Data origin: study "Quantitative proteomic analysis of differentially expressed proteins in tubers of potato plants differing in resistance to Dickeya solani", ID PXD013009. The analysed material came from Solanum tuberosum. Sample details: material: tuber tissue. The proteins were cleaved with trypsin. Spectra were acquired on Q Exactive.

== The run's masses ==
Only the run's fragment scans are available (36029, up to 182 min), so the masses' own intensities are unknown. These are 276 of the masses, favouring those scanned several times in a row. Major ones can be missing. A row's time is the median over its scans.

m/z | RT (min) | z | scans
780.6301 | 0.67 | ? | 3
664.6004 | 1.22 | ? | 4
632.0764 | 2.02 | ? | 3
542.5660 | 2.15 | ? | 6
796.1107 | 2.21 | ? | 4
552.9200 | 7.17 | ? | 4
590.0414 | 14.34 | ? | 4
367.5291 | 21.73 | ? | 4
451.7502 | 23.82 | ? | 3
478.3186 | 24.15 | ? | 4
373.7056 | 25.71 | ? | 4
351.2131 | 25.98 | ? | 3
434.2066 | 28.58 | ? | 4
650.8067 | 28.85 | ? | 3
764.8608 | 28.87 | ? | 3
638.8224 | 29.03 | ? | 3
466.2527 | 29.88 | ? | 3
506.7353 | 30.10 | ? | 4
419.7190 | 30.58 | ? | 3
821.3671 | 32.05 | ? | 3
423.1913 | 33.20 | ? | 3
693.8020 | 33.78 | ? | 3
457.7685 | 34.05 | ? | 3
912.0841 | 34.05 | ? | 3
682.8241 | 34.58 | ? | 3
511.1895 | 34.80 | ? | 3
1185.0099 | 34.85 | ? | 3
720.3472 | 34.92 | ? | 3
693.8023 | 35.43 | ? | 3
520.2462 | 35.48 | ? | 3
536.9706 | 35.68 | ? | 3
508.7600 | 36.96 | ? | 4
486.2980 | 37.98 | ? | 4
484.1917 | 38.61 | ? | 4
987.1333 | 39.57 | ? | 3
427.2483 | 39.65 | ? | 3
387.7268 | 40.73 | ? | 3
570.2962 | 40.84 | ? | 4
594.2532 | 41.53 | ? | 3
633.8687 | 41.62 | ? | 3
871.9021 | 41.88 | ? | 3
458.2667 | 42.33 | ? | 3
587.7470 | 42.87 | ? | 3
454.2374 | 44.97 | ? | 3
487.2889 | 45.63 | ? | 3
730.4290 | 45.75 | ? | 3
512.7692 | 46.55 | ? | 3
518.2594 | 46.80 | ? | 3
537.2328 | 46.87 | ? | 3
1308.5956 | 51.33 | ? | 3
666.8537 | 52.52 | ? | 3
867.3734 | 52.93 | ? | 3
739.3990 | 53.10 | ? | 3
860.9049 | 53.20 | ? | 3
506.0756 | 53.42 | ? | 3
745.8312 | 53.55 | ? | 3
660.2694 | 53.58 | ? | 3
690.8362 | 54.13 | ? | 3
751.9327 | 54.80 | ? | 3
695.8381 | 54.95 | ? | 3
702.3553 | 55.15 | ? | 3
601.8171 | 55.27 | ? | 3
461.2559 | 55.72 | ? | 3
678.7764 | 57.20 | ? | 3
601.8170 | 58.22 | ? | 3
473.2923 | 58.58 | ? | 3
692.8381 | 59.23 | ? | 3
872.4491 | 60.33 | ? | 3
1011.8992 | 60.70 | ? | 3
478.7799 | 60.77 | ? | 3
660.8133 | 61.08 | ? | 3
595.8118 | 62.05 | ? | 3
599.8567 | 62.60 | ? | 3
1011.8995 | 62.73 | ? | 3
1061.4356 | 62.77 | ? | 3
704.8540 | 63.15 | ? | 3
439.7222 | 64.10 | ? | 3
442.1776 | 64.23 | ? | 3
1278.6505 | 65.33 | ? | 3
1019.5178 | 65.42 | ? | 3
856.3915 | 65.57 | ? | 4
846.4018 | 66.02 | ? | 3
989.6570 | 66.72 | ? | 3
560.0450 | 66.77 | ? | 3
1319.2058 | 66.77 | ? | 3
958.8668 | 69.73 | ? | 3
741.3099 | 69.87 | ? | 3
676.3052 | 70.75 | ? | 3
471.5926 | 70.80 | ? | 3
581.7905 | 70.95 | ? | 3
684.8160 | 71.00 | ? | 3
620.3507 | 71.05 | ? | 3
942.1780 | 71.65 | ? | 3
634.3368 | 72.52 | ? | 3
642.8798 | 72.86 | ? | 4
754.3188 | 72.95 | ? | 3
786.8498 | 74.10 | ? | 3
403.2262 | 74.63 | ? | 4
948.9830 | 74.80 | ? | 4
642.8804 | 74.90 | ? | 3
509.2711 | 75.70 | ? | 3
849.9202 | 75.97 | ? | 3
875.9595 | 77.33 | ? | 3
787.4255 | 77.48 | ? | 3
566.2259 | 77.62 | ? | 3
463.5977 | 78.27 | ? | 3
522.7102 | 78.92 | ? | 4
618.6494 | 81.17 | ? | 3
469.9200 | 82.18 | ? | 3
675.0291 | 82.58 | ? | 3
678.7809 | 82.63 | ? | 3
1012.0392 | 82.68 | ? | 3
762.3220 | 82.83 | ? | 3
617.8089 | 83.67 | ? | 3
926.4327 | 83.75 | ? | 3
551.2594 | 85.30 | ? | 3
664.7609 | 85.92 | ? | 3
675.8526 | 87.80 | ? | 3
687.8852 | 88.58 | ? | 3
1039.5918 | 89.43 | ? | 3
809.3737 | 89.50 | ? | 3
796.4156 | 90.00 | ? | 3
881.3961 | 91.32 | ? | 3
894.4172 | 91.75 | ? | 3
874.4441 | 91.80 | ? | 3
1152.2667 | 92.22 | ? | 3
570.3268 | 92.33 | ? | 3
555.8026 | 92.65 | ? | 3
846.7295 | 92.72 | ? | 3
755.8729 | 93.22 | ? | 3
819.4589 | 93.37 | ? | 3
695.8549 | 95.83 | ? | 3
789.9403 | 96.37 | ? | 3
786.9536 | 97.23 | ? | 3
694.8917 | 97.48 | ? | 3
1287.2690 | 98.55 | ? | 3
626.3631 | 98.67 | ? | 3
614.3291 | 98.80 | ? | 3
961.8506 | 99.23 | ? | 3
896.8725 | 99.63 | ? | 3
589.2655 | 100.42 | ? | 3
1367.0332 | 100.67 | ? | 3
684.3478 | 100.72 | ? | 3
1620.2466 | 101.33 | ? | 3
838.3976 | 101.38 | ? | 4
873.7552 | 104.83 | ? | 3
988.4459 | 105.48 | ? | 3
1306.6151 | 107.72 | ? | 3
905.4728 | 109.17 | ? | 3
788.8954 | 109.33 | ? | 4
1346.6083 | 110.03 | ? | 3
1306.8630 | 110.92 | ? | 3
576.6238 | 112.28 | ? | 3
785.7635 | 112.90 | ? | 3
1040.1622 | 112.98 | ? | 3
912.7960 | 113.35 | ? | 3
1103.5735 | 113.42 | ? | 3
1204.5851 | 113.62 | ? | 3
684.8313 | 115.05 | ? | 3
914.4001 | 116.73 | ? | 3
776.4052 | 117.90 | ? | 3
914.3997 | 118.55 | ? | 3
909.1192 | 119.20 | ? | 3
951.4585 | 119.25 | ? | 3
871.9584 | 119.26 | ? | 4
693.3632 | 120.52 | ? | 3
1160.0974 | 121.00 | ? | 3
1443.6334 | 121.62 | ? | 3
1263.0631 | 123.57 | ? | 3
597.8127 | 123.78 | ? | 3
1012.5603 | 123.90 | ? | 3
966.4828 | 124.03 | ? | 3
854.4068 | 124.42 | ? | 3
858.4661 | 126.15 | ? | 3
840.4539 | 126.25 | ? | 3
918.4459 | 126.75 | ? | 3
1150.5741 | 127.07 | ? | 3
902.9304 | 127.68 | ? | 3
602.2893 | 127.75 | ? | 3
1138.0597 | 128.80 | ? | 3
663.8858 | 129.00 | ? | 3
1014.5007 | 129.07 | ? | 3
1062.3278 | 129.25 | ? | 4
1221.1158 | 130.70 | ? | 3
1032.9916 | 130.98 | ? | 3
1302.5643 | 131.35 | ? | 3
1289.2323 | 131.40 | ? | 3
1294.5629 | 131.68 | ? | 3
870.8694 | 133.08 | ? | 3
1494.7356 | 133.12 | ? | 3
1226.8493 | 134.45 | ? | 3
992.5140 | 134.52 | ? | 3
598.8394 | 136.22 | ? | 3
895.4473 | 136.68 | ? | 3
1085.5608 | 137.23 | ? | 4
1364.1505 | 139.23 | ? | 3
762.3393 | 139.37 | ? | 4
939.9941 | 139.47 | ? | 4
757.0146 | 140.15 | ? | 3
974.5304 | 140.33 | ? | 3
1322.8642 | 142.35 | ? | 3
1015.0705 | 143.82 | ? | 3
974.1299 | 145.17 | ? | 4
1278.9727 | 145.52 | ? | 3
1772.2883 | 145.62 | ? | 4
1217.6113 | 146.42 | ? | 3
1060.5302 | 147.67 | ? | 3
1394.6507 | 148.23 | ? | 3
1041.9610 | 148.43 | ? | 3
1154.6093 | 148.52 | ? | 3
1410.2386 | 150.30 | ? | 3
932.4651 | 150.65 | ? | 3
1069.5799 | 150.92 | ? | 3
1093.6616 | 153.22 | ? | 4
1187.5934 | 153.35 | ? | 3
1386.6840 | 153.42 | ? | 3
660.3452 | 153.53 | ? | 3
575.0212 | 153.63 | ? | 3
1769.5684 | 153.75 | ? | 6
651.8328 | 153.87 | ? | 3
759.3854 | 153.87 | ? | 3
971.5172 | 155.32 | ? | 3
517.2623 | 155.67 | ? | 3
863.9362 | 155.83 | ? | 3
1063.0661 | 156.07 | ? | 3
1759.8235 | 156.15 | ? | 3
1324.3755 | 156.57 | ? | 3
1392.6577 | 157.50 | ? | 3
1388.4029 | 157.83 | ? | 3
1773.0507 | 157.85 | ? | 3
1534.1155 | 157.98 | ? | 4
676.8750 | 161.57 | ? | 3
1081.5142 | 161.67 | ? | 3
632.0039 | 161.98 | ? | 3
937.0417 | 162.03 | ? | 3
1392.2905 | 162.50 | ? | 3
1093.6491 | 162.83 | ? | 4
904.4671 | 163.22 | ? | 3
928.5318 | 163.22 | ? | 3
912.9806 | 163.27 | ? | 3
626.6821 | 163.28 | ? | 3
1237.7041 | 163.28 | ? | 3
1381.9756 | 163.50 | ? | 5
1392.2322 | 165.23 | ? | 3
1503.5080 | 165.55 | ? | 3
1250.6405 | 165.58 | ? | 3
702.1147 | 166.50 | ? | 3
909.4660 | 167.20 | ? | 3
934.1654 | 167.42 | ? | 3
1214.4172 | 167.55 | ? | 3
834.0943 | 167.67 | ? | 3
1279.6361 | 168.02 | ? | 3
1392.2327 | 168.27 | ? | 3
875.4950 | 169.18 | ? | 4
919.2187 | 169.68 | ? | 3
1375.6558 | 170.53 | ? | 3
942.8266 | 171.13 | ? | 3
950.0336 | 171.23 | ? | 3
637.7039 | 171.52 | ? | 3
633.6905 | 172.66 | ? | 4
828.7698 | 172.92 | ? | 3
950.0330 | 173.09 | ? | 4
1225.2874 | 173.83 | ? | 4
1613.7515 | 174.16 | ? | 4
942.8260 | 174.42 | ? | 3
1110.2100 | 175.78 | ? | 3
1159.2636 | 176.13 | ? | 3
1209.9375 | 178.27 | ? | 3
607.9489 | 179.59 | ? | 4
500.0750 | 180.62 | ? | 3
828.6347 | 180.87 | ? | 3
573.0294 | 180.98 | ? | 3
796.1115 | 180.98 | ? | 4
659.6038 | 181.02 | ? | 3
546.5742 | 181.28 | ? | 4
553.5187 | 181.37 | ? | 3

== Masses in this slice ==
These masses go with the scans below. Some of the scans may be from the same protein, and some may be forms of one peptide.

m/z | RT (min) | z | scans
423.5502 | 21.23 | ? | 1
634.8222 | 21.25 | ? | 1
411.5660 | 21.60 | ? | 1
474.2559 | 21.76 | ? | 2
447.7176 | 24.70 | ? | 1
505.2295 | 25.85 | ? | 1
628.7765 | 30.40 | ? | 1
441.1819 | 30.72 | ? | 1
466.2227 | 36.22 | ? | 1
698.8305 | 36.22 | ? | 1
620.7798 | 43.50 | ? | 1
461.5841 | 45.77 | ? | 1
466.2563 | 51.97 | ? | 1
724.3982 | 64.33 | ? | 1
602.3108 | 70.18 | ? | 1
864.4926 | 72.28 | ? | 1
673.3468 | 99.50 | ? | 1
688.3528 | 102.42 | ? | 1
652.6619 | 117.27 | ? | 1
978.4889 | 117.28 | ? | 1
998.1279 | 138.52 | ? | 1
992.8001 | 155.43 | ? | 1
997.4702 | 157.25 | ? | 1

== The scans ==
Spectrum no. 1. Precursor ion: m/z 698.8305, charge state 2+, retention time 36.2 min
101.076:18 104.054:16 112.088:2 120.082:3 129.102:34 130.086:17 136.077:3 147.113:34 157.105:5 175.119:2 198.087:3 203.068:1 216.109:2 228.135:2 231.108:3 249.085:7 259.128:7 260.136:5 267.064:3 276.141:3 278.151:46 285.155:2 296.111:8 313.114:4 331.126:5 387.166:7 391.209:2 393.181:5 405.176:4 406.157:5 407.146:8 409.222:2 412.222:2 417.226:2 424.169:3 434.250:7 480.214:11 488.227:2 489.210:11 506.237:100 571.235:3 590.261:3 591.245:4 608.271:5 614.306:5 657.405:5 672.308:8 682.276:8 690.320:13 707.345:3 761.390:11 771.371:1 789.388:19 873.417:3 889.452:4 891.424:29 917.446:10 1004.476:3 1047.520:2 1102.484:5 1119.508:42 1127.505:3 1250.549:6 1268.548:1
Assignments: 147.113: y1, 278.151: y2, 393.181: y3, 480.214: y4, 608.271: y5, 707.345: y6, 891.424: y8, 391.209: b3, 506.237: b4, 690.320: b6, 789.388: b7, 917.446: b8, 1004.476: b9, 1119.508: b10, 1250.549: b11, 129.102: y1-H2O, 130.086: y1-NH3, 590.261: y5-H2O, 591.245: y5-NH3, 873.417: y8-H2O, 488.227: b4-H2O, 489.210: b4-NH3, 672.308: b6-H2O, 771.371: b7-H2O, 1102.484: b10-NH3, 761.390: a7, 889.452: a8, 203.068: internal SD, 228.135: internal VQ, 313.114: internal QSD-H2O, 331.126: internal QSD, 412.222: internal PSVQ, 104.054: Imm-M, 112.088: Imm-R-NH3, 120.082: Imm-F
Call: RFSDPSVQSDMK
Certainty: high, 99%
Protein: Heat shock cognate 70 kDa protein (KY290_008345, A0ABQ7W8D0)

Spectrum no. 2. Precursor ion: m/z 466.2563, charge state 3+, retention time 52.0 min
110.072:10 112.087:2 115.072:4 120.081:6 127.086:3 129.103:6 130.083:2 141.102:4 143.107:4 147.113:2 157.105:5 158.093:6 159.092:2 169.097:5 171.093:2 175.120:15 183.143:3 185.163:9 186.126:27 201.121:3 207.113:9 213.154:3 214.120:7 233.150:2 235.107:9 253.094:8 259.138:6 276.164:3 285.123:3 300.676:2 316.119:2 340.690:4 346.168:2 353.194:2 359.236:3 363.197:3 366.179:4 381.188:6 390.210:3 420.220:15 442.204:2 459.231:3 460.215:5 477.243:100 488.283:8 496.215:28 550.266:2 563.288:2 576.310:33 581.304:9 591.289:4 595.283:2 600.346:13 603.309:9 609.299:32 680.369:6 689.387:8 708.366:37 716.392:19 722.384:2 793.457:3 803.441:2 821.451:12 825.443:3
Assignments: 175.120: y1, 276.164: y2, 363.197: y3, 420.220: y4, 477.243: y5, 576.310: y6, 689.387: y7, 381.188: b4, 496.215: b5, 609.299: b6, 708.366: b7, 821.451: b8, 158.093: y1-NH3, 259.138: y2-NH3, 346.168: y3-NH3, 459.231: y5-H2O, 460.215: y5-NH3, 591.289: b6-H2O, 803.441: b8-H2O, 353.194: a4, 581.304: a6, 680.369: a7, 793.457: a8, 214.120: internal VGG, 253.094: internal HD, 366.179: internal HDI, 110.072: Imm-H, 112.087: Imm-R-NH3
Call: SGVHDIVLVGGSTR
Certainty: high, 99%
Protein: a variant or close relative of Heat shock cognate 70 kDa protein (KY290_008345, A0ABQ7W8D0)

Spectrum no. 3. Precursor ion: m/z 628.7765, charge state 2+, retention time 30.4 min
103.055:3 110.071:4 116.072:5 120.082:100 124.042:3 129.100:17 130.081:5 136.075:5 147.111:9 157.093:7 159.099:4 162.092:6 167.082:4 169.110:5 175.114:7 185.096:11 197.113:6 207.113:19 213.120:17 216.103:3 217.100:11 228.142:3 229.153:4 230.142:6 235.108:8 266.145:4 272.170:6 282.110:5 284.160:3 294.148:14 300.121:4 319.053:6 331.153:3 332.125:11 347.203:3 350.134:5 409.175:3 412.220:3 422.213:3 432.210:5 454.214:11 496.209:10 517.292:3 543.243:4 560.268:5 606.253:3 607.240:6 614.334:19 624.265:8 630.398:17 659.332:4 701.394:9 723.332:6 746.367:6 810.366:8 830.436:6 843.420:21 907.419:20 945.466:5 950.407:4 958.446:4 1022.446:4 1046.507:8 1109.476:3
Assignments: 147.111: y1, 294.148: y2, 409.175: y3, 496.209: y4, 624.265: y5, 723.332: y6, 810.366: y7, 907.419: y8, 454.214: y8++, 1022.446: y9, 1109.476: y10, 235.108: b2, 350.134: b3, 432.210: y4-CH4SO, 560.268: y5-CH4SO, 606.253: y5-H2O, 607.240: y5-NH3, 659.332: y6-CH4SO, 746.367: y7-CH4SO, 843.420: y8-CH4SO, 422.213: y8-CH4SO++, 958.446: y9-CH4SO, 217.100: b2-H2O, 332.125: b3-H2O, 207.113: a2, 282.110: internal SDP-H2O, 284.160: internal PSV, 300.121: internal SDP, 412.220: internal PSVQ, 120.082: Imm-F
Call: FSDPSVQSDM(+15.99)K
Certainty: high, 99%
Protein: Heat shock cognate 70 kDa protein (KY290_008345, A0ABQ7W8D0)

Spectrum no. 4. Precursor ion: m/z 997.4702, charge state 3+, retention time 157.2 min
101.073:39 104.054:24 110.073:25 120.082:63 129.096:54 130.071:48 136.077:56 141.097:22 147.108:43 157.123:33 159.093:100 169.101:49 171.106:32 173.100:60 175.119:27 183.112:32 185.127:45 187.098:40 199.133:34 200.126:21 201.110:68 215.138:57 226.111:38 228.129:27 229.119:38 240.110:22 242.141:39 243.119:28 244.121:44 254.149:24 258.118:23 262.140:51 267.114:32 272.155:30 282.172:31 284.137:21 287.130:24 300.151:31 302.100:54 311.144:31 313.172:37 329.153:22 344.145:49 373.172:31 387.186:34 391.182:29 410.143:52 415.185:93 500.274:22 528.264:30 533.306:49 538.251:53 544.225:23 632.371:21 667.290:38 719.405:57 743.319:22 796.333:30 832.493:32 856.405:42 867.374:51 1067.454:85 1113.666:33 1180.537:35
Assignments: 262.140: y2, 391.182: y3, 538.251: y4, 667.290: y5, 796.333: y6, 867.374: y7, 1067.454: y9, 1180.537: y10, 229.119: b2, 344.145: b3, 415.185: b4, 528.264: b5, 856.405: b8, 373.172: y3-H2O, 387.186: a4, 500.274: a5, 302.100: internal DDA, 120.082: Imm-F, 159.093: Imm-W
Call: IDDAIEQAIQWLDGNQLAEAEEFEDK
Certainty: high, 99%
Protein: a variant or close relative of Heat shock cognate 70 kDa protein (KY290_008345, A0ABQ7W8D0)

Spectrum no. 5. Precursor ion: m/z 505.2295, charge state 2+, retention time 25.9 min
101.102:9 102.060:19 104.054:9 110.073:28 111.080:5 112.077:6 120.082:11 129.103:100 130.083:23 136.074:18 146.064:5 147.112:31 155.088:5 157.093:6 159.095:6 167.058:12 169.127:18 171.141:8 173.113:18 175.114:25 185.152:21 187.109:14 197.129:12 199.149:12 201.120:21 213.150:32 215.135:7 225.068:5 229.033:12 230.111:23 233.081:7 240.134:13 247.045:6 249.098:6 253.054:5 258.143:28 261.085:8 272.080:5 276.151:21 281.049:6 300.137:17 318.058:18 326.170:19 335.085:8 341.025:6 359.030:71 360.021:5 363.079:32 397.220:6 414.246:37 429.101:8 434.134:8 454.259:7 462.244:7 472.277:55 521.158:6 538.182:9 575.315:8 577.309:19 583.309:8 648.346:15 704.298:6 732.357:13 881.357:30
Assignments: 147.112: y1, 276.151: y2, 472.277: y4, 732.357: y6, 881.357: y7, 538.182: b4, 129.103: y1-H2O, 258.143: y2-H2O, 454.259: y4-H2O, 583.309: y5-H2O, 521.158: b4-NH3, 261.085: b4-NH3++, 326.170: internal EPV, 104.054: Imm-M
Call: KC(+45.99)MEPVEK
Certainty: high, 99%
Protein: Heat shock cognate 70 kDa protein (KY290_008345, A0ABQ7W8D0)

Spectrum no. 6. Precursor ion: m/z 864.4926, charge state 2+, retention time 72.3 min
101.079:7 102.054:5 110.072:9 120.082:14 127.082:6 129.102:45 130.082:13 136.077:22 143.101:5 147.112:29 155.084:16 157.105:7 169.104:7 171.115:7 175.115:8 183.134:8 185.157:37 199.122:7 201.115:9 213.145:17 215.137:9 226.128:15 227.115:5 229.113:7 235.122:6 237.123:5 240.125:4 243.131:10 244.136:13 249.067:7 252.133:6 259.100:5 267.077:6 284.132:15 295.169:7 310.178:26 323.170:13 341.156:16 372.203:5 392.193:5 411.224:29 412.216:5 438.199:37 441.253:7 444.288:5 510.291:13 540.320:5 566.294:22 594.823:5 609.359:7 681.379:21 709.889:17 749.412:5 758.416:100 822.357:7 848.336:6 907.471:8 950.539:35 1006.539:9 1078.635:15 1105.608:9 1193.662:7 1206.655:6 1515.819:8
Assignments: 147.112: y1, 310.178: y2, 411.224: y3, 510.291: y4, 609.359: y5, 950.539: y8, 1078.635: y9, 1193.662: y10, 681.379: y12++, 709.889: y13++, 1515.819: y14, 758.416: y14++, 1006.539: b10, 129.102: y1-H2O, 749.412: y14-H2O++, 252.133: internal PGP, 323.170: internal PGPA, 412.216: internal PADK, 438.199: internal PGPAD, 441.253: internal PMIV, 540.320: internal PMIVV, 566.294: internal PGPADK, 136.077: Imm-Y
Call: VIPGPADKPMIVVTYK
Certainty: high, 99%
Protein: Heat shock cognate 70 kDa protein (KY290_008345, A0ABQ7W8D0)

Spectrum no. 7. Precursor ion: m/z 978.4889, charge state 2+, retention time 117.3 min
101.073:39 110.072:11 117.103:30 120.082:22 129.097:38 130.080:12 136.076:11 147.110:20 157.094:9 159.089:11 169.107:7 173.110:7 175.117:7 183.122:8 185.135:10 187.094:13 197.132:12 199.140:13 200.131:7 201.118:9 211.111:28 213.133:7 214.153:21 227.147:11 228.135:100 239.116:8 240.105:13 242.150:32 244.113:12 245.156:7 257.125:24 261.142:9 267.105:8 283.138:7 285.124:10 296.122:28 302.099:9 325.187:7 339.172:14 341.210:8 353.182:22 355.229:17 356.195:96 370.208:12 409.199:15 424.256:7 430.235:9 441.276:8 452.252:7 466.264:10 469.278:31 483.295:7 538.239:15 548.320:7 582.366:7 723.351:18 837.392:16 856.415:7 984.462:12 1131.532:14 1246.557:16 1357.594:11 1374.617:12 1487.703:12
Assignments: 147.110: y1, 409.199: y3, 538.239: y4, 723.351: y6, 837.392: y7, 984.462: y8, 1131.532: y9, 1246.557: y10, 1374.617: y11, 1487.703: y12, 228.135: b2, 356.195: b3, 469.278: b4, 582.366: b5, 1357.594: y11-NH3, 856.415: y14-NH3++, 211.111: b2-NH3, 339.172: b3-NH3, 452.252: b4-NH3, 214.153: internal QL-CO, 242.150: internal QL, 257.125: internal QQ, 370.208: internal QQL, 483.295: internal QQLL, 120.082: Imm-F
Call: VQQLLQDFFNGKELC(+45.99)K
Certainty: high, 99%
Protein: Heat shock cognate 70 kDa protein (KY290_008345, A0ABQ7W8D0)

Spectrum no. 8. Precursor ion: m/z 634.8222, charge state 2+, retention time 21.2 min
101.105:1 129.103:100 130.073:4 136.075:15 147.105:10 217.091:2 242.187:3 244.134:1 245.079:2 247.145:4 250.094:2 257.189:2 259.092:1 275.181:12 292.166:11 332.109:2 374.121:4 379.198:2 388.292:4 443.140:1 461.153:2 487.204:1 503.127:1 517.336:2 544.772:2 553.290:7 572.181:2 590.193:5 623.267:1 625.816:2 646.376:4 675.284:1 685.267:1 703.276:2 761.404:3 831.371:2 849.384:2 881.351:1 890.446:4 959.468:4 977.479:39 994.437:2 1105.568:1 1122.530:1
Assignments: 388.292: y3, 517.336: y4, 646.376: y5, 761.404: y6, 890.446: y7, 977.479: y8, 1105.568: y9, 553.290: y9++, 292.166: b2, 379.198: b3, 623.267: b5, 881.351: b7, 994.437: b8, 1122.530: b9, 129.103: y1-H2O, 959.468: y8-H2O, 544.772: y9-NH3++, 625.816: precursor-H2O++, 332.109: internal SED, 374.121: internal EDE, 461.153: internal SEDE, 487.204: internal DEEL, 136.075: Imm-Y
Call: YKSEDEELKK
Certainty: high, 99%
Protein: Heat shock cognate 70 kDa protein (KY290_008345, A0ABQ7W8D0)

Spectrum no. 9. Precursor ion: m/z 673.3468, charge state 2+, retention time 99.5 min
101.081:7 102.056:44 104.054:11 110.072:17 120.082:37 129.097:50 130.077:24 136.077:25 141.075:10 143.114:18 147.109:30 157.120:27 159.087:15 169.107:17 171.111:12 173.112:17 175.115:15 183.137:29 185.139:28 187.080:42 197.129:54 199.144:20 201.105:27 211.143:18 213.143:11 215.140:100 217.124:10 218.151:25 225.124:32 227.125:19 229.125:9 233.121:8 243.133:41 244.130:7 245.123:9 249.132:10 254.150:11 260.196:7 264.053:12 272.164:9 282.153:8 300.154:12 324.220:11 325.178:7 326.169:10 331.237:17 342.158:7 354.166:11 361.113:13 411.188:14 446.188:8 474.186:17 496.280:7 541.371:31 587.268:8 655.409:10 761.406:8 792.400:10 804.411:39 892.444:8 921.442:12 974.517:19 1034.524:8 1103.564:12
Assignments: 218.151: y2, 331.237: y3, 541.371: y5, 655.409: y6, 804.411: y7, 974.517: y9, 1103.564: y10, 243.133: b2, 225.124: b2-H2O, 354.166: b3-H2O, 411.188: b4-H2O, 102.056: a1, 215.140: a2, 300.154: internal LEG, 474.186: internal IC(+45.99)NP
Call: ELEGIC(+45.99)NPIIAK
Certainty: high, 99%
Protein: a variant or close relative of Heat shock cognate 70 kDa protein (KY290_008345, A0ABQ7W8D0)

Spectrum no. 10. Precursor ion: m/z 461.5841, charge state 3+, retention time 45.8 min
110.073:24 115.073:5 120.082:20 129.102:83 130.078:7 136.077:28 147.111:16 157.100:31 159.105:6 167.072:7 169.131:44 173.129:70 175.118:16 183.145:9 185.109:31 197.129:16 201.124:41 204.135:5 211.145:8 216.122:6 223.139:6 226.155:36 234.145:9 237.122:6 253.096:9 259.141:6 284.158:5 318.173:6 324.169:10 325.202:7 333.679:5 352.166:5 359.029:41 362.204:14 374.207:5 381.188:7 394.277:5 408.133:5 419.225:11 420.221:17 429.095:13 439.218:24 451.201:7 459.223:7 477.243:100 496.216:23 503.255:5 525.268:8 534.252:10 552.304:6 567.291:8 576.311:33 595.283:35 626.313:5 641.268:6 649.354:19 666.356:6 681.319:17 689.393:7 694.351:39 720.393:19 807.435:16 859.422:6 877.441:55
Assignments: 175.118: y1, 420.221: y4, 477.243: y5, 576.311: y6, 689.393: y7, 381.188: b4, 496.216: b5, 595.283: b6, 694.351: b7, 807.435: b8, 259.141: y2-NH3, 567.291: a6, 666.356: a7, 110.073: Imm-H
Call: SGVHDVVLVGGSTR
Certainty: high, 99%
Protein: Heat shock cognate 70 kDa protein (KY290_008345, A0ABQ7W8D0)

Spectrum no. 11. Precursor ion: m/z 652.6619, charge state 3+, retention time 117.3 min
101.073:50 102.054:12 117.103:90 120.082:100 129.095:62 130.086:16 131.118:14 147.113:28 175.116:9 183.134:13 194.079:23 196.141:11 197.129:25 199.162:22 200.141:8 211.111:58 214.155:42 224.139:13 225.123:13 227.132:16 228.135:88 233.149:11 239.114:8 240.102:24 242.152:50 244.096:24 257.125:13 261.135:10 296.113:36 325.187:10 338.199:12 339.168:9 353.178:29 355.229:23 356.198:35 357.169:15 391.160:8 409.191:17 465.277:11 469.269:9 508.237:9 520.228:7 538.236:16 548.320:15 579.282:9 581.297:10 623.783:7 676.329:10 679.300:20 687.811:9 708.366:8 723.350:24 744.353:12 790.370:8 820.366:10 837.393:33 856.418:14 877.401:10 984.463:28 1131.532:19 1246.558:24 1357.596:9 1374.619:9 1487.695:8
The same neutral mass as scan 7, at another charge and at about the same time. The peaks in common include that scan's y4, y6, y7, y8, y9, y10, y11 and y12.
Assignments: 147.113: y1, 296.113: y2, 409.191: y3, 538.236: y4, 723.350: y6, 837.393: y7, 984.463: y8, 1131.532: y9, 1246.558: y10, 623.783: y10++, 1374.619: y11, 687.811: y11++, 1487.695: y12, 744.353: y12++, 228.135: b2, 130.086: y1-NH3, 520.228: y4-H2O, 353.178: y6-H2O++, 820.366: y7-NH3, 1357.596: y11-NH3, 679.300: y11-NH3++, 856.418: y14-NH3++, 211.111: b2-NH3, 339.168: b3-NH3, 200.141: a2, 214.155: internal QL-CO, 242.152: internal QL, 257.125: internal QQ, 391.160: internal QDF, 102.054: Imm-E, 120.082: Imm-F
Call: VQQLLQDFFNGKELC(+45.99)K
Certainty: high, 99%
Protein: Heat shock cognate 70 kDa protein (KY290_008345, A0ABQ7W8D0)

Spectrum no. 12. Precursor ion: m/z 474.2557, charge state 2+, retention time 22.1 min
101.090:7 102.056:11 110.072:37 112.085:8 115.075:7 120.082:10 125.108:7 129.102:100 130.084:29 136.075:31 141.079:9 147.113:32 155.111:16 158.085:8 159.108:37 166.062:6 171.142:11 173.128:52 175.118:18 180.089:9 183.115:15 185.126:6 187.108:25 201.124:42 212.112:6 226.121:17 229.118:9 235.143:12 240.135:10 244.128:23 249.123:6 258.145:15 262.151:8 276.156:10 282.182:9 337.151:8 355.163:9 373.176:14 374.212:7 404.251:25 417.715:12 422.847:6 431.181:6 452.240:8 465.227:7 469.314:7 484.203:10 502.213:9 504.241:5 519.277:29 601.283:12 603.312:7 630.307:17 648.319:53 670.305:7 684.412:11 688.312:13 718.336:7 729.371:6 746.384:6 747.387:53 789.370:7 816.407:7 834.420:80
Assignments: 147.113: y1, 276.156: y2, 404.251: y3, 519.277: y4, 648.319: y5, 747.387: y6, 834.420: y7, 417.715: y7++, 201.124: b2, 129.102: y1-H2O, 130.084: y1-NH3, 258.145: y2-H2O, 630.307: y5-H2O, 729.371: y6-H2O, 816.407: y7-H2O, 183.115: b2-H2O, 282.182: b3-H2O, 173.128: a2, 187.108: internal SV, 229.118: internal VE, 244.128: internal DK, 502.213: internal EDKE, 102.056: Imm-E
Call: LSVEDKEK
Certainty: high, 99%
Protein: a variant or close relative of Heat shock cognate 70 kDa protein (KY290_008345, A0ABQ7W8D0)

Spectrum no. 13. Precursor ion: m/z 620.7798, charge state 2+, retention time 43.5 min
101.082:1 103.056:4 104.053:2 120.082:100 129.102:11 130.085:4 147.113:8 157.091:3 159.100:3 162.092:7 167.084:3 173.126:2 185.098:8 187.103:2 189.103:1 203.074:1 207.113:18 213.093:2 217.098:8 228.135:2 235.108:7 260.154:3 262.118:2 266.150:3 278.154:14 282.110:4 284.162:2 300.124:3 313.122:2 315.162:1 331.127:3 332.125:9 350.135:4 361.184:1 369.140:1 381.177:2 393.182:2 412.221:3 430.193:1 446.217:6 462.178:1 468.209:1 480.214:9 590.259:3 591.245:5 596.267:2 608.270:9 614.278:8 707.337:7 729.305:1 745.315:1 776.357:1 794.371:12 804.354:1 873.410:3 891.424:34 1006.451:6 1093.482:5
Relative to scan 3, this peptide measures about 15.99 Da lighter. Shared peaks include scan 3's b2, b3 and y1. Shifted by that mass: that scan's y2 to 278.154, y3 to 393.182, y4 to 480.214, y5 to 608.270, y6 to 707.337.
Assignments: 147.113: y1, 278.154: y2, 393.182: y3, 480.214: y4, 608.270: y5, 707.337: y6, 794.371: y7, 891.424: y8, 446.217: y8++, 1006.451: y9, 1093.482: y10, 235.108: b2, 350.135: b3, 129.102: y1-H2O, 130.085: y1-NH3, 590.259: y5-H2O, 591.245: y5-NH3, 776.357: y7-H2O, 873.410: y8-H2O, 217.098: b2-H2O, 332.125: b3-H2O, 207.113: a2, 228.135: internal VQ, 266.150: internal PSV-H2O, 284.162: internal PSV, 331.127: internal QSD, 412.221: internal PSVQ, 430.193: internal VQSD, 614.278: internal PSVQSD, 104.053: Imm-M, 120.082: Imm-F
Call: FSDPSVQSDMK
Certainty: high, 99%
Protein: Heat shock cognate 70 kDa protein (KY290_008345, A0ABQ7W8D0)

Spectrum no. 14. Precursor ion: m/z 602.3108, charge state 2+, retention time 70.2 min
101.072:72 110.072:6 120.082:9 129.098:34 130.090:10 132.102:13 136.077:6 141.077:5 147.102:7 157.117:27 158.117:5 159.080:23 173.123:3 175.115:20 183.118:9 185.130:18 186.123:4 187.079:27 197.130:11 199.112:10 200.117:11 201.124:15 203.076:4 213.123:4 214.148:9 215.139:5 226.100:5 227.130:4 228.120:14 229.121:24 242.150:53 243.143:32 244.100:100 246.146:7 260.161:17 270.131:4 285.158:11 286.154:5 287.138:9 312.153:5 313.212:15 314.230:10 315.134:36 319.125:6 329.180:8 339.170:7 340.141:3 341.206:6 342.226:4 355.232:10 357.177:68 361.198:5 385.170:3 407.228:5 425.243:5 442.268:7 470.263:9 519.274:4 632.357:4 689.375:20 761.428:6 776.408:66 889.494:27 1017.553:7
Assignments: 519.274: y4, 632.357: y5, 689.375: y6, 776.408: y7, 889.494: y8, 1017.553: y10, 315.134: b4, 287.138: a4
Call: DAGAISGLNVMR
Certainty: fairly high, 90%
Next best: DAGAISGMNVLR, very low, 5%
Different peptides fit this precursor.
Protein: a variant or close relative of Heat shock cognate 70 kDa protein (KY290_008345, A0ABQ7W8D0)

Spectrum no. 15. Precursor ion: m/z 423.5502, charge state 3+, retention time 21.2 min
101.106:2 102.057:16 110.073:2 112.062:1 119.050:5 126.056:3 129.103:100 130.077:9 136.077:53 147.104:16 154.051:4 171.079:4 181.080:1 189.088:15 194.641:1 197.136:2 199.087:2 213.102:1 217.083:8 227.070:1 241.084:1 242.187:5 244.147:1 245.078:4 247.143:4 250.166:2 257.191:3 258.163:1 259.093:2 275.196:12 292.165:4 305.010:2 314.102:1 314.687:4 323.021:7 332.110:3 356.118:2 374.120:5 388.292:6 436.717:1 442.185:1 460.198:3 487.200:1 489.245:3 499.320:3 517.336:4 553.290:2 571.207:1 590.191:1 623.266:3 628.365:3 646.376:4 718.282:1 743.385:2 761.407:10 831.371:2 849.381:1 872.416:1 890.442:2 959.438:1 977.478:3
Same neutral mass as scan 8, in a different charge state and at about the same time. Recurring here: that scan's b5, y3, y4, y5, y6, y7, y8 and y9++.
Assignments: 388.292: y3, 517.336: y4, 646.376: y5, 761.407: y6, 890.442: y7, 977.478: y8, 489.245: y8++, 553.290: y9++, 292.165: b2, 623.266: b5, 129.103: y1-H2O, 499.320: y4-H2O, 250.166: y4-H2O++, 628.365: y5-H2O, 314.687: y5-H2O++, 743.385: y6-H2O, 436.717: y7-H2O++, 332.110: internal SED, 374.120: internal EDE, 487.200: internal DEEL, 101.106: Imm-K, 136.077: Imm-Y
Call: YKSEDEELKK
Certainty: high, 99%
Protein: Heat shock cognate 70 kDa protein (KY290_008345, A0ABQ7W8D0)

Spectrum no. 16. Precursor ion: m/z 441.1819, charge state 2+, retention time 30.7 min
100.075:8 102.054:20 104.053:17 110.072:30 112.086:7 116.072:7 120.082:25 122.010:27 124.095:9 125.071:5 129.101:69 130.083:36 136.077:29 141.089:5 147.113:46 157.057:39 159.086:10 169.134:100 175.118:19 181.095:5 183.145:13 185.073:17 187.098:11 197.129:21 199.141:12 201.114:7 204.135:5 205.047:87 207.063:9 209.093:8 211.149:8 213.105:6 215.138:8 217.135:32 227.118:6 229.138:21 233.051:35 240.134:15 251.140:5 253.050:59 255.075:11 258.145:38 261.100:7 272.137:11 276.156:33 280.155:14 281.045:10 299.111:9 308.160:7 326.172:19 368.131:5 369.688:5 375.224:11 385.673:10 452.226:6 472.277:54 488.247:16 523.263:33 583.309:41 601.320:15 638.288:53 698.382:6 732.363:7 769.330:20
Relative to scan 5, this peptide measures about 128.10 Da lighter. Shared peaks include that scan's y1, y2, y4 and y6.
Assignments: 147.113: y1, 276.156: y2, 375.224: y3, 472.277: y4, 601.320: y5, 732.363: y6, 281.045: b2, 129.101: y1-H2O, 258.145: y2-H2O, 583.309: y5-H2O, 122.010: a1, 253.050: a2, 308.160: internal EPV-H2O, 326.172: internal EPV, 102.054: Imm-E, 104.053: Imm-M
Call: C(+45.99)MEPVEK
Certainty: high, 99%
Protein: Heat shock cognate 70 kDa protein (KY290_008345, A0ABQ7W8D0)
Another precursor seems to contribute: LMDAYNR [z=2] - 175.118: y1, 452.226: y3, 523.263: y4, 638.288: y5, 769.330: y6

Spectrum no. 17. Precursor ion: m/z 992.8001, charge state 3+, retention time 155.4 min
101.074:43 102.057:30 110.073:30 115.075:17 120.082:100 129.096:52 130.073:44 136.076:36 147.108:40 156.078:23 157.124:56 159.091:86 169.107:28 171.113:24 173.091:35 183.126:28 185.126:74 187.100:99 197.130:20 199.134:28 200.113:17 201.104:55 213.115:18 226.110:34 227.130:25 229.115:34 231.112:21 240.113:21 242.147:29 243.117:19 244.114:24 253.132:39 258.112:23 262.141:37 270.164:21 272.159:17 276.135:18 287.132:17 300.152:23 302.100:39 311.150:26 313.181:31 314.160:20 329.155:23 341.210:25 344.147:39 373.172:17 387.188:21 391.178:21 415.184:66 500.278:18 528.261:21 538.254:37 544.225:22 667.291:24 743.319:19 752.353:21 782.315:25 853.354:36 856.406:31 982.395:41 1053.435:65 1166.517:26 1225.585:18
Assignments: 262.141: y2, 391.178: y3, 538.254: y4, 667.291: y5, 782.315: y6, 853.354: y7, 982.395: y8, 1053.435: y9, 1166.517: y10, 229.115: b2, 344.147: b3, 415.184: b4, 528.261: b5, 856.406: b8, 373.172: y3-H2O, 387.188: a4, 300.152: internal DAI, 302.100: internal DDA, 120.082: Imm-F, 159.091: Imm-W
Call: IDDAIEQAIQWLDGNQLAEADEFEDK
Certainty: high, 99%
Protein: a variant or close relative of Heat shock cognate 70 kDa protein (KY290_008345, A0ABQ7W8D0)

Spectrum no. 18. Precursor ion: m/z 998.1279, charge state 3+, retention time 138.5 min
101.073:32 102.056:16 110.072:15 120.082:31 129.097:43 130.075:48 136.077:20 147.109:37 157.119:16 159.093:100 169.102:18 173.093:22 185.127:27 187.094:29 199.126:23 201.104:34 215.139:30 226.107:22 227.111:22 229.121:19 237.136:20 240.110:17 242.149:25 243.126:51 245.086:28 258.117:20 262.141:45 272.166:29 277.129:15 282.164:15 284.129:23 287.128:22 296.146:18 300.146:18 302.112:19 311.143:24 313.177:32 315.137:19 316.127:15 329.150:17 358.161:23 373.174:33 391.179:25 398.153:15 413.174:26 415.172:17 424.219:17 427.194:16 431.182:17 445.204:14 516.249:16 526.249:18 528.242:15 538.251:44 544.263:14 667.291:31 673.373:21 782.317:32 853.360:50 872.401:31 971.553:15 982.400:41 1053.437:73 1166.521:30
Assignments: 262.141: y2, 391.179: y3, 538.251: y4, 667.291: y5, 782.317: y6, 853.360: y7, 982.400: y8, 1053.437: y9, 1166.521: y10, 358.161: b3, 544.263: b5, 872.401: b8, 373.174: y3-H2O, 526.249: b5-H2O, 215.139: a2, 102.056: Imm-E, 120.082: Imm-F, 159.093: Imm-W
Call: IEDSVEQAIQWLDGNQLAEADEFEDK
Certainty: fairly high, 90%
Protein: a variant or close relative of Heat shock cognate 70 kDa protein (KY290_008345, A0ABQ7W8D0)

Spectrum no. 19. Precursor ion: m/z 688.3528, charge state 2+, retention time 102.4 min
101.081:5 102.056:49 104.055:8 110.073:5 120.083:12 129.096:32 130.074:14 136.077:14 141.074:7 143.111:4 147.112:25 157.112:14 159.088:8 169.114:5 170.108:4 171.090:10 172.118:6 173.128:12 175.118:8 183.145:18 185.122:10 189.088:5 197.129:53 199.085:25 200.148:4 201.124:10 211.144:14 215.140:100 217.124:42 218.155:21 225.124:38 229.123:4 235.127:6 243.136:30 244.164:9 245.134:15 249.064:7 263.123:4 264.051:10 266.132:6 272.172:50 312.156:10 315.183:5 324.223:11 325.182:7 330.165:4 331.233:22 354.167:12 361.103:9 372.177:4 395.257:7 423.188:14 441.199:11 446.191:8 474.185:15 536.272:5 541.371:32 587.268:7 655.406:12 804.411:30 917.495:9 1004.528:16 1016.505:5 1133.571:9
Assignments: 147.112: y1, 331.233: y3, 541.371: y5, 804.411: y7, 917.495: y8, 1004.528: y9, 1133.571: y10, 243.136: b2, 372.177: b3, 201.124: y2-NH3, 225.124: b2-H2O, 354.167: b3-H2O, 441.199: b4-H2O, 102.056: a1, 215.140: a2, 211.144: internal PI, 312.156: internal LES-H2O, 330.165: internal LES, 474.185: internal LC(+45.99)NP
Call: ELESLC(+45.99)NPIIAK
Certainty: low, 50%
Next best: ELESIC(+45.99)NPIIAK, low, 50%
Leucine and isoleucine cannot be told apart here.
Protein: a variant or close relative of Heat shock cognate 70 kDa protein (KY290_008345, A0ABQ7W8D0)

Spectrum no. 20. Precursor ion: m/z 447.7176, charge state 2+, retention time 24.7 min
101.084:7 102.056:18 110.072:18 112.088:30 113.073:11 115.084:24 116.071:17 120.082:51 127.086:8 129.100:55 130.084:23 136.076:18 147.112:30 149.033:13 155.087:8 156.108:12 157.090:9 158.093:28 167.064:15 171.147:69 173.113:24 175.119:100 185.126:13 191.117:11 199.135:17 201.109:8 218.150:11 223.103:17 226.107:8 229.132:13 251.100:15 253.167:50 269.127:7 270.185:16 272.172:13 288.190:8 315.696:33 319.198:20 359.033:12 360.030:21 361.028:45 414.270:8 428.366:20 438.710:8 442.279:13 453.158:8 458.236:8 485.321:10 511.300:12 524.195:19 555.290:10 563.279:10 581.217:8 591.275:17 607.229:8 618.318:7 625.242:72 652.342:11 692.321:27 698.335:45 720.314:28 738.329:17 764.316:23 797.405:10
Assignments: 175.119: y1, 453.158: y3, 524.195: y4, 625.242: y5, 442.279: b4, 591.275: b5, 720.314: b6, 158.093: y1-NH3, 607.229: y5-H2O, 764.316: y6-NH3, 253.167: b2-NH3, 563.279: a5, 692.321: a6, 438.710: precursor-H2O++, 102.056: Imm-E, 112.088: Imm-R-NH3
Call: LRTAC(+45.99)ER
Certainty: high, 98%
Protein: Heat shock cognate 70 kDa protein (KY290_008345, A0ABQ7W8D0)

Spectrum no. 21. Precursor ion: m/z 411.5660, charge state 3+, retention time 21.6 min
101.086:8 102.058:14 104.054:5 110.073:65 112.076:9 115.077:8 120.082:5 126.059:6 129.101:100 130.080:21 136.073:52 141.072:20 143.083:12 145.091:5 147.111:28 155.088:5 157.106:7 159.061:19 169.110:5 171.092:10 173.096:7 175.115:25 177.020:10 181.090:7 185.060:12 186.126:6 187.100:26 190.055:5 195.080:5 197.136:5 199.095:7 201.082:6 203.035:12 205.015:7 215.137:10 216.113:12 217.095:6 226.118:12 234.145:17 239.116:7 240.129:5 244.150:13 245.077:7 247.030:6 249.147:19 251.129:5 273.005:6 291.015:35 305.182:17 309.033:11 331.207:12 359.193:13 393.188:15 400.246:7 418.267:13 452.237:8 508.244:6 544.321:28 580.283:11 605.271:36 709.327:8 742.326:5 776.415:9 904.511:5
Assignments: 147.111: y1, 234.145: y2, 305.182: y3, 418.267: y4, 776.415: y7, 904.511: y8, 129.101: y1-H2O
Call: NTIKDDKIASK
Certainty: fairly high, 90%
Protein: a variant or close relative of Heat shock cognate 70 kDa protein (KY290_008345, A0ABQ7W8D0)

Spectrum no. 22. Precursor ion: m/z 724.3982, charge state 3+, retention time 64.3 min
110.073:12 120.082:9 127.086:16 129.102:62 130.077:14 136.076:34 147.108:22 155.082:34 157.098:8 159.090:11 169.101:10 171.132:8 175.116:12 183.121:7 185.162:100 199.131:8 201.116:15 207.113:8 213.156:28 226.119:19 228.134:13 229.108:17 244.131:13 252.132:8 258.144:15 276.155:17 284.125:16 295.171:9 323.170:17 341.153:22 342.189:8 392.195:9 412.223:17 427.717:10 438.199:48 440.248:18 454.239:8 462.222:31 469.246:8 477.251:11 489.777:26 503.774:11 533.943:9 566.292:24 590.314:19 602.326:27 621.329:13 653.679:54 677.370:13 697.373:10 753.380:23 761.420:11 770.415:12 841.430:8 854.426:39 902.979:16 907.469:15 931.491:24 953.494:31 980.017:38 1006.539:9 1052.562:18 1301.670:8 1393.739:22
Compared with scan 6, the neutral mass is about 443.20 Da heavier. The peaks in common include that scan's b10. Shifted by that mass: scan 6's y1 to 590.314 (y5 here), y2 to 753.380 (y6 here), y3 to 854.426 (y7 here), y4 to 953.494 (y8 here), y5 to 1052.562 (y9 here).
Assignments: 276.155: y2, 462.222: y4, 590.314: y5, 753.380: y6, 854.426: y7, 427.717: y7++, 953.494: y8, 477.251: y8++, 1052.562: y9, 1393.739: y12, 697.373: y12++, 761.420: y13++, 902.979: y16++, 931.491: y17++, 621.329: y17+++, 980.017: y18++, 653.679: y18+++, 1006.539: b10, 503.774: b10++, 129.102: y1-H2O, 258.144: y2-H2O, 185.162: a2, 127.086: internal PG-CO, 155.082: internal PG, 226.119: internal GPA, 244.131: internal DK, 252.132: internal PGP, 284.125: internal PAD, 323.170: internal PGPA, 438.199: internal PGPAD, 566.292: internal PGPADK, 136.076: Imm-Y
Call: VIPGPADKPMIVVTYKGEEK
Certainty: high, 99%
Protein: Heat shock cognate 70 kDa protein (KY290_008345, A0ABQ7W8D0)

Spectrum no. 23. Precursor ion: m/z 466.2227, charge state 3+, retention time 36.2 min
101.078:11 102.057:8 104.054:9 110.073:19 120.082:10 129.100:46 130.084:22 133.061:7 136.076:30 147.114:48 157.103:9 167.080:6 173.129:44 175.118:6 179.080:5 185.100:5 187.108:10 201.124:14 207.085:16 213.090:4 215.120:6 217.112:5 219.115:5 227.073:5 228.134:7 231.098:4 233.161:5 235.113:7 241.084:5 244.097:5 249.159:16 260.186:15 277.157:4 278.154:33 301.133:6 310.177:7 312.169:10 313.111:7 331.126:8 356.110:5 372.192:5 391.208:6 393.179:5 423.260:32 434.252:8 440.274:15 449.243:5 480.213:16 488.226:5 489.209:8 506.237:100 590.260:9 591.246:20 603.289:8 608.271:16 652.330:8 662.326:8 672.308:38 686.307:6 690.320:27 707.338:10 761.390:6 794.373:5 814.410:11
The same neutral mass as scan 1, at another charge and at about the same time. Shared peaks include that scan's b4, b6, y1, y2, y3, y4, y5 and y6.
Assignments: 147.114: y1, 278.154: y2, 393.179: y3, 480.213: y4, 608.271: y5, 707.338: y6, 794.373: y7, 391.208: b3, 506.237: b4, 603.289: b5, 690.320: b6, 130.084: y1-NH3, 590.260: y5-H2O, 591.246: y5-NH3, 488.226: b4-H2O, 489.209: b4-NH3, 672.308: b6-H2O, 662.326: a6, 187.108: internal SV, 228.134: internal VQ, 331.126: internal QSD, 104.054: Imm-M, 120.082: Imm-F
Call: RFSDPSVQSDMK
Certainty: high, 99%
Protein: Heat shock cognate 70 kDa protein (KY290_008345, A0ABQ7W8D0)

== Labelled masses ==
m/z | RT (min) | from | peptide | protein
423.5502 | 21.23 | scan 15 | YKSEDEELKK | Heat shock cognate 70 kDa protein (A0ABQ7W8D0)
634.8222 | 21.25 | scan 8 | YKSEDEELKK | Heat shock cognate 70 kDa protein (A0ABQ7W8D0)
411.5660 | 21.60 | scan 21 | NTIKDDKIASK | a variant or close relative of Heat shock cognate 70 kDa protein (A0ABQ7W8D0)
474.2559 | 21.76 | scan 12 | LSVEDKEK | a variant or close relative of Heat shock cognate 70 kDa protein (A0ABQ7W8D0)
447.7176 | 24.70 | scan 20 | LRTAC(+45.99)ER | Heat shock cognate 70 kDa protein (A0ABQ7W8D0)
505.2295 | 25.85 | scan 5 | KC(+45.99)MEPVEK | Heat shock cognate 70 kDa protein (A0ABQ7W8D0)
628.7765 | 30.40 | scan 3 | FSDPSVQSDM(+15.99)K | Heat shock cognate 70 kDa protein (A0ABQ7W8D0)
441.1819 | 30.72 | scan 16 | C(+45.99)MEPVEK | Heat shock cognate 70 kDa protein (A0ABQ7W8D0)
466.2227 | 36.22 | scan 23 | RFSDPSVQSDMK | Heat shock cognate 70 kDa protein (A0ABQ7W8D0)
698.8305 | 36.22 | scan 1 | RFSDPSVQSDMK | Heat shock cognate 70 kDa protein (A0ABQ7W8D0)
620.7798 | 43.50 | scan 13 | FSDPSVQSDMK | Heat shock cognate 70 kDa protein (A0ABQ7W8D0)
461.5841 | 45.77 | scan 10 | SGVHDVVLVGGSTR | Heat shock cognate 70 kDa protein (A0ABQ7W8D0)
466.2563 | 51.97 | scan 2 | SGVHDIVLVGGSTR | a variant or close relative of Heat shock cognate 70 kDa protein (A0ABQ7W8D0)
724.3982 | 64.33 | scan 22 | VIPGPADKPMIVVTYKGEEK | Heat shock cognate 70 kDa protein (A0ABQ7W8D0)
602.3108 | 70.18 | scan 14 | DAGAISGLNVMR | a variant or close relative of Heat shock cognate 70 kDa protein (A0ABQ7W8D0)
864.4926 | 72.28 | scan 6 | VIPGPADKPMIVVTYK | Heat shock cognate 70 kDa protein (A0ABQ7W8D0)
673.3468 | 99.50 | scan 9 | ELEGIC(+45.99)NPIIAK | a variant or close relative of Heat shock cognate 70 kDa protein (A0ABQ7W8D0)
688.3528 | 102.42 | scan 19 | ELESLC(+45.99)NPIIAK (I or L uncertain) | a variant or close relative of Heat shock cognate 70 kDa protein (A0ABQ7W8D0)
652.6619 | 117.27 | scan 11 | VQQLLQDFFNGKELC(+45.99)K | Heat shock cognate 70 kDa protein (A0ABQ7W8D0)
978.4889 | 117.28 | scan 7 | VQQLLQDFFNGKELC(+45.99)K | Heat shock cognate 70 kDa protein (A0ABQ7W8D0)
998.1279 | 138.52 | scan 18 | IEDSVEQAIQWLDGNQLAEADEFEDK | a variant or close relative of Heat shock cognate 70 kDa protein (A0ABQ7W8D0)
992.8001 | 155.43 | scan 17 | IDDAIEQAIQWLDGNQLAEADEFEDK | a variant or close relative of Heat shock cognate 70 kDa protein (A0ABQ7W8D0)
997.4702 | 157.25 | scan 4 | IDDAIEQAIQWLDGNQLAEAEEFEDK | a variant or close relative of Heat shock cognate 70 kDa protein (A0ABQ7W8D0)

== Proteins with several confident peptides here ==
- Scans 1, 2, 3, 4, 5, 6, 7, 8, 9, 10, 11, 12, 13, 14, 15, 16, 17, 18, 19, 20, 21, 22 and 23: 19 peptides of Heat shock cognate 70 kDa protein (KY290_008345, A0ABQ7W8D0) or of its close relatives.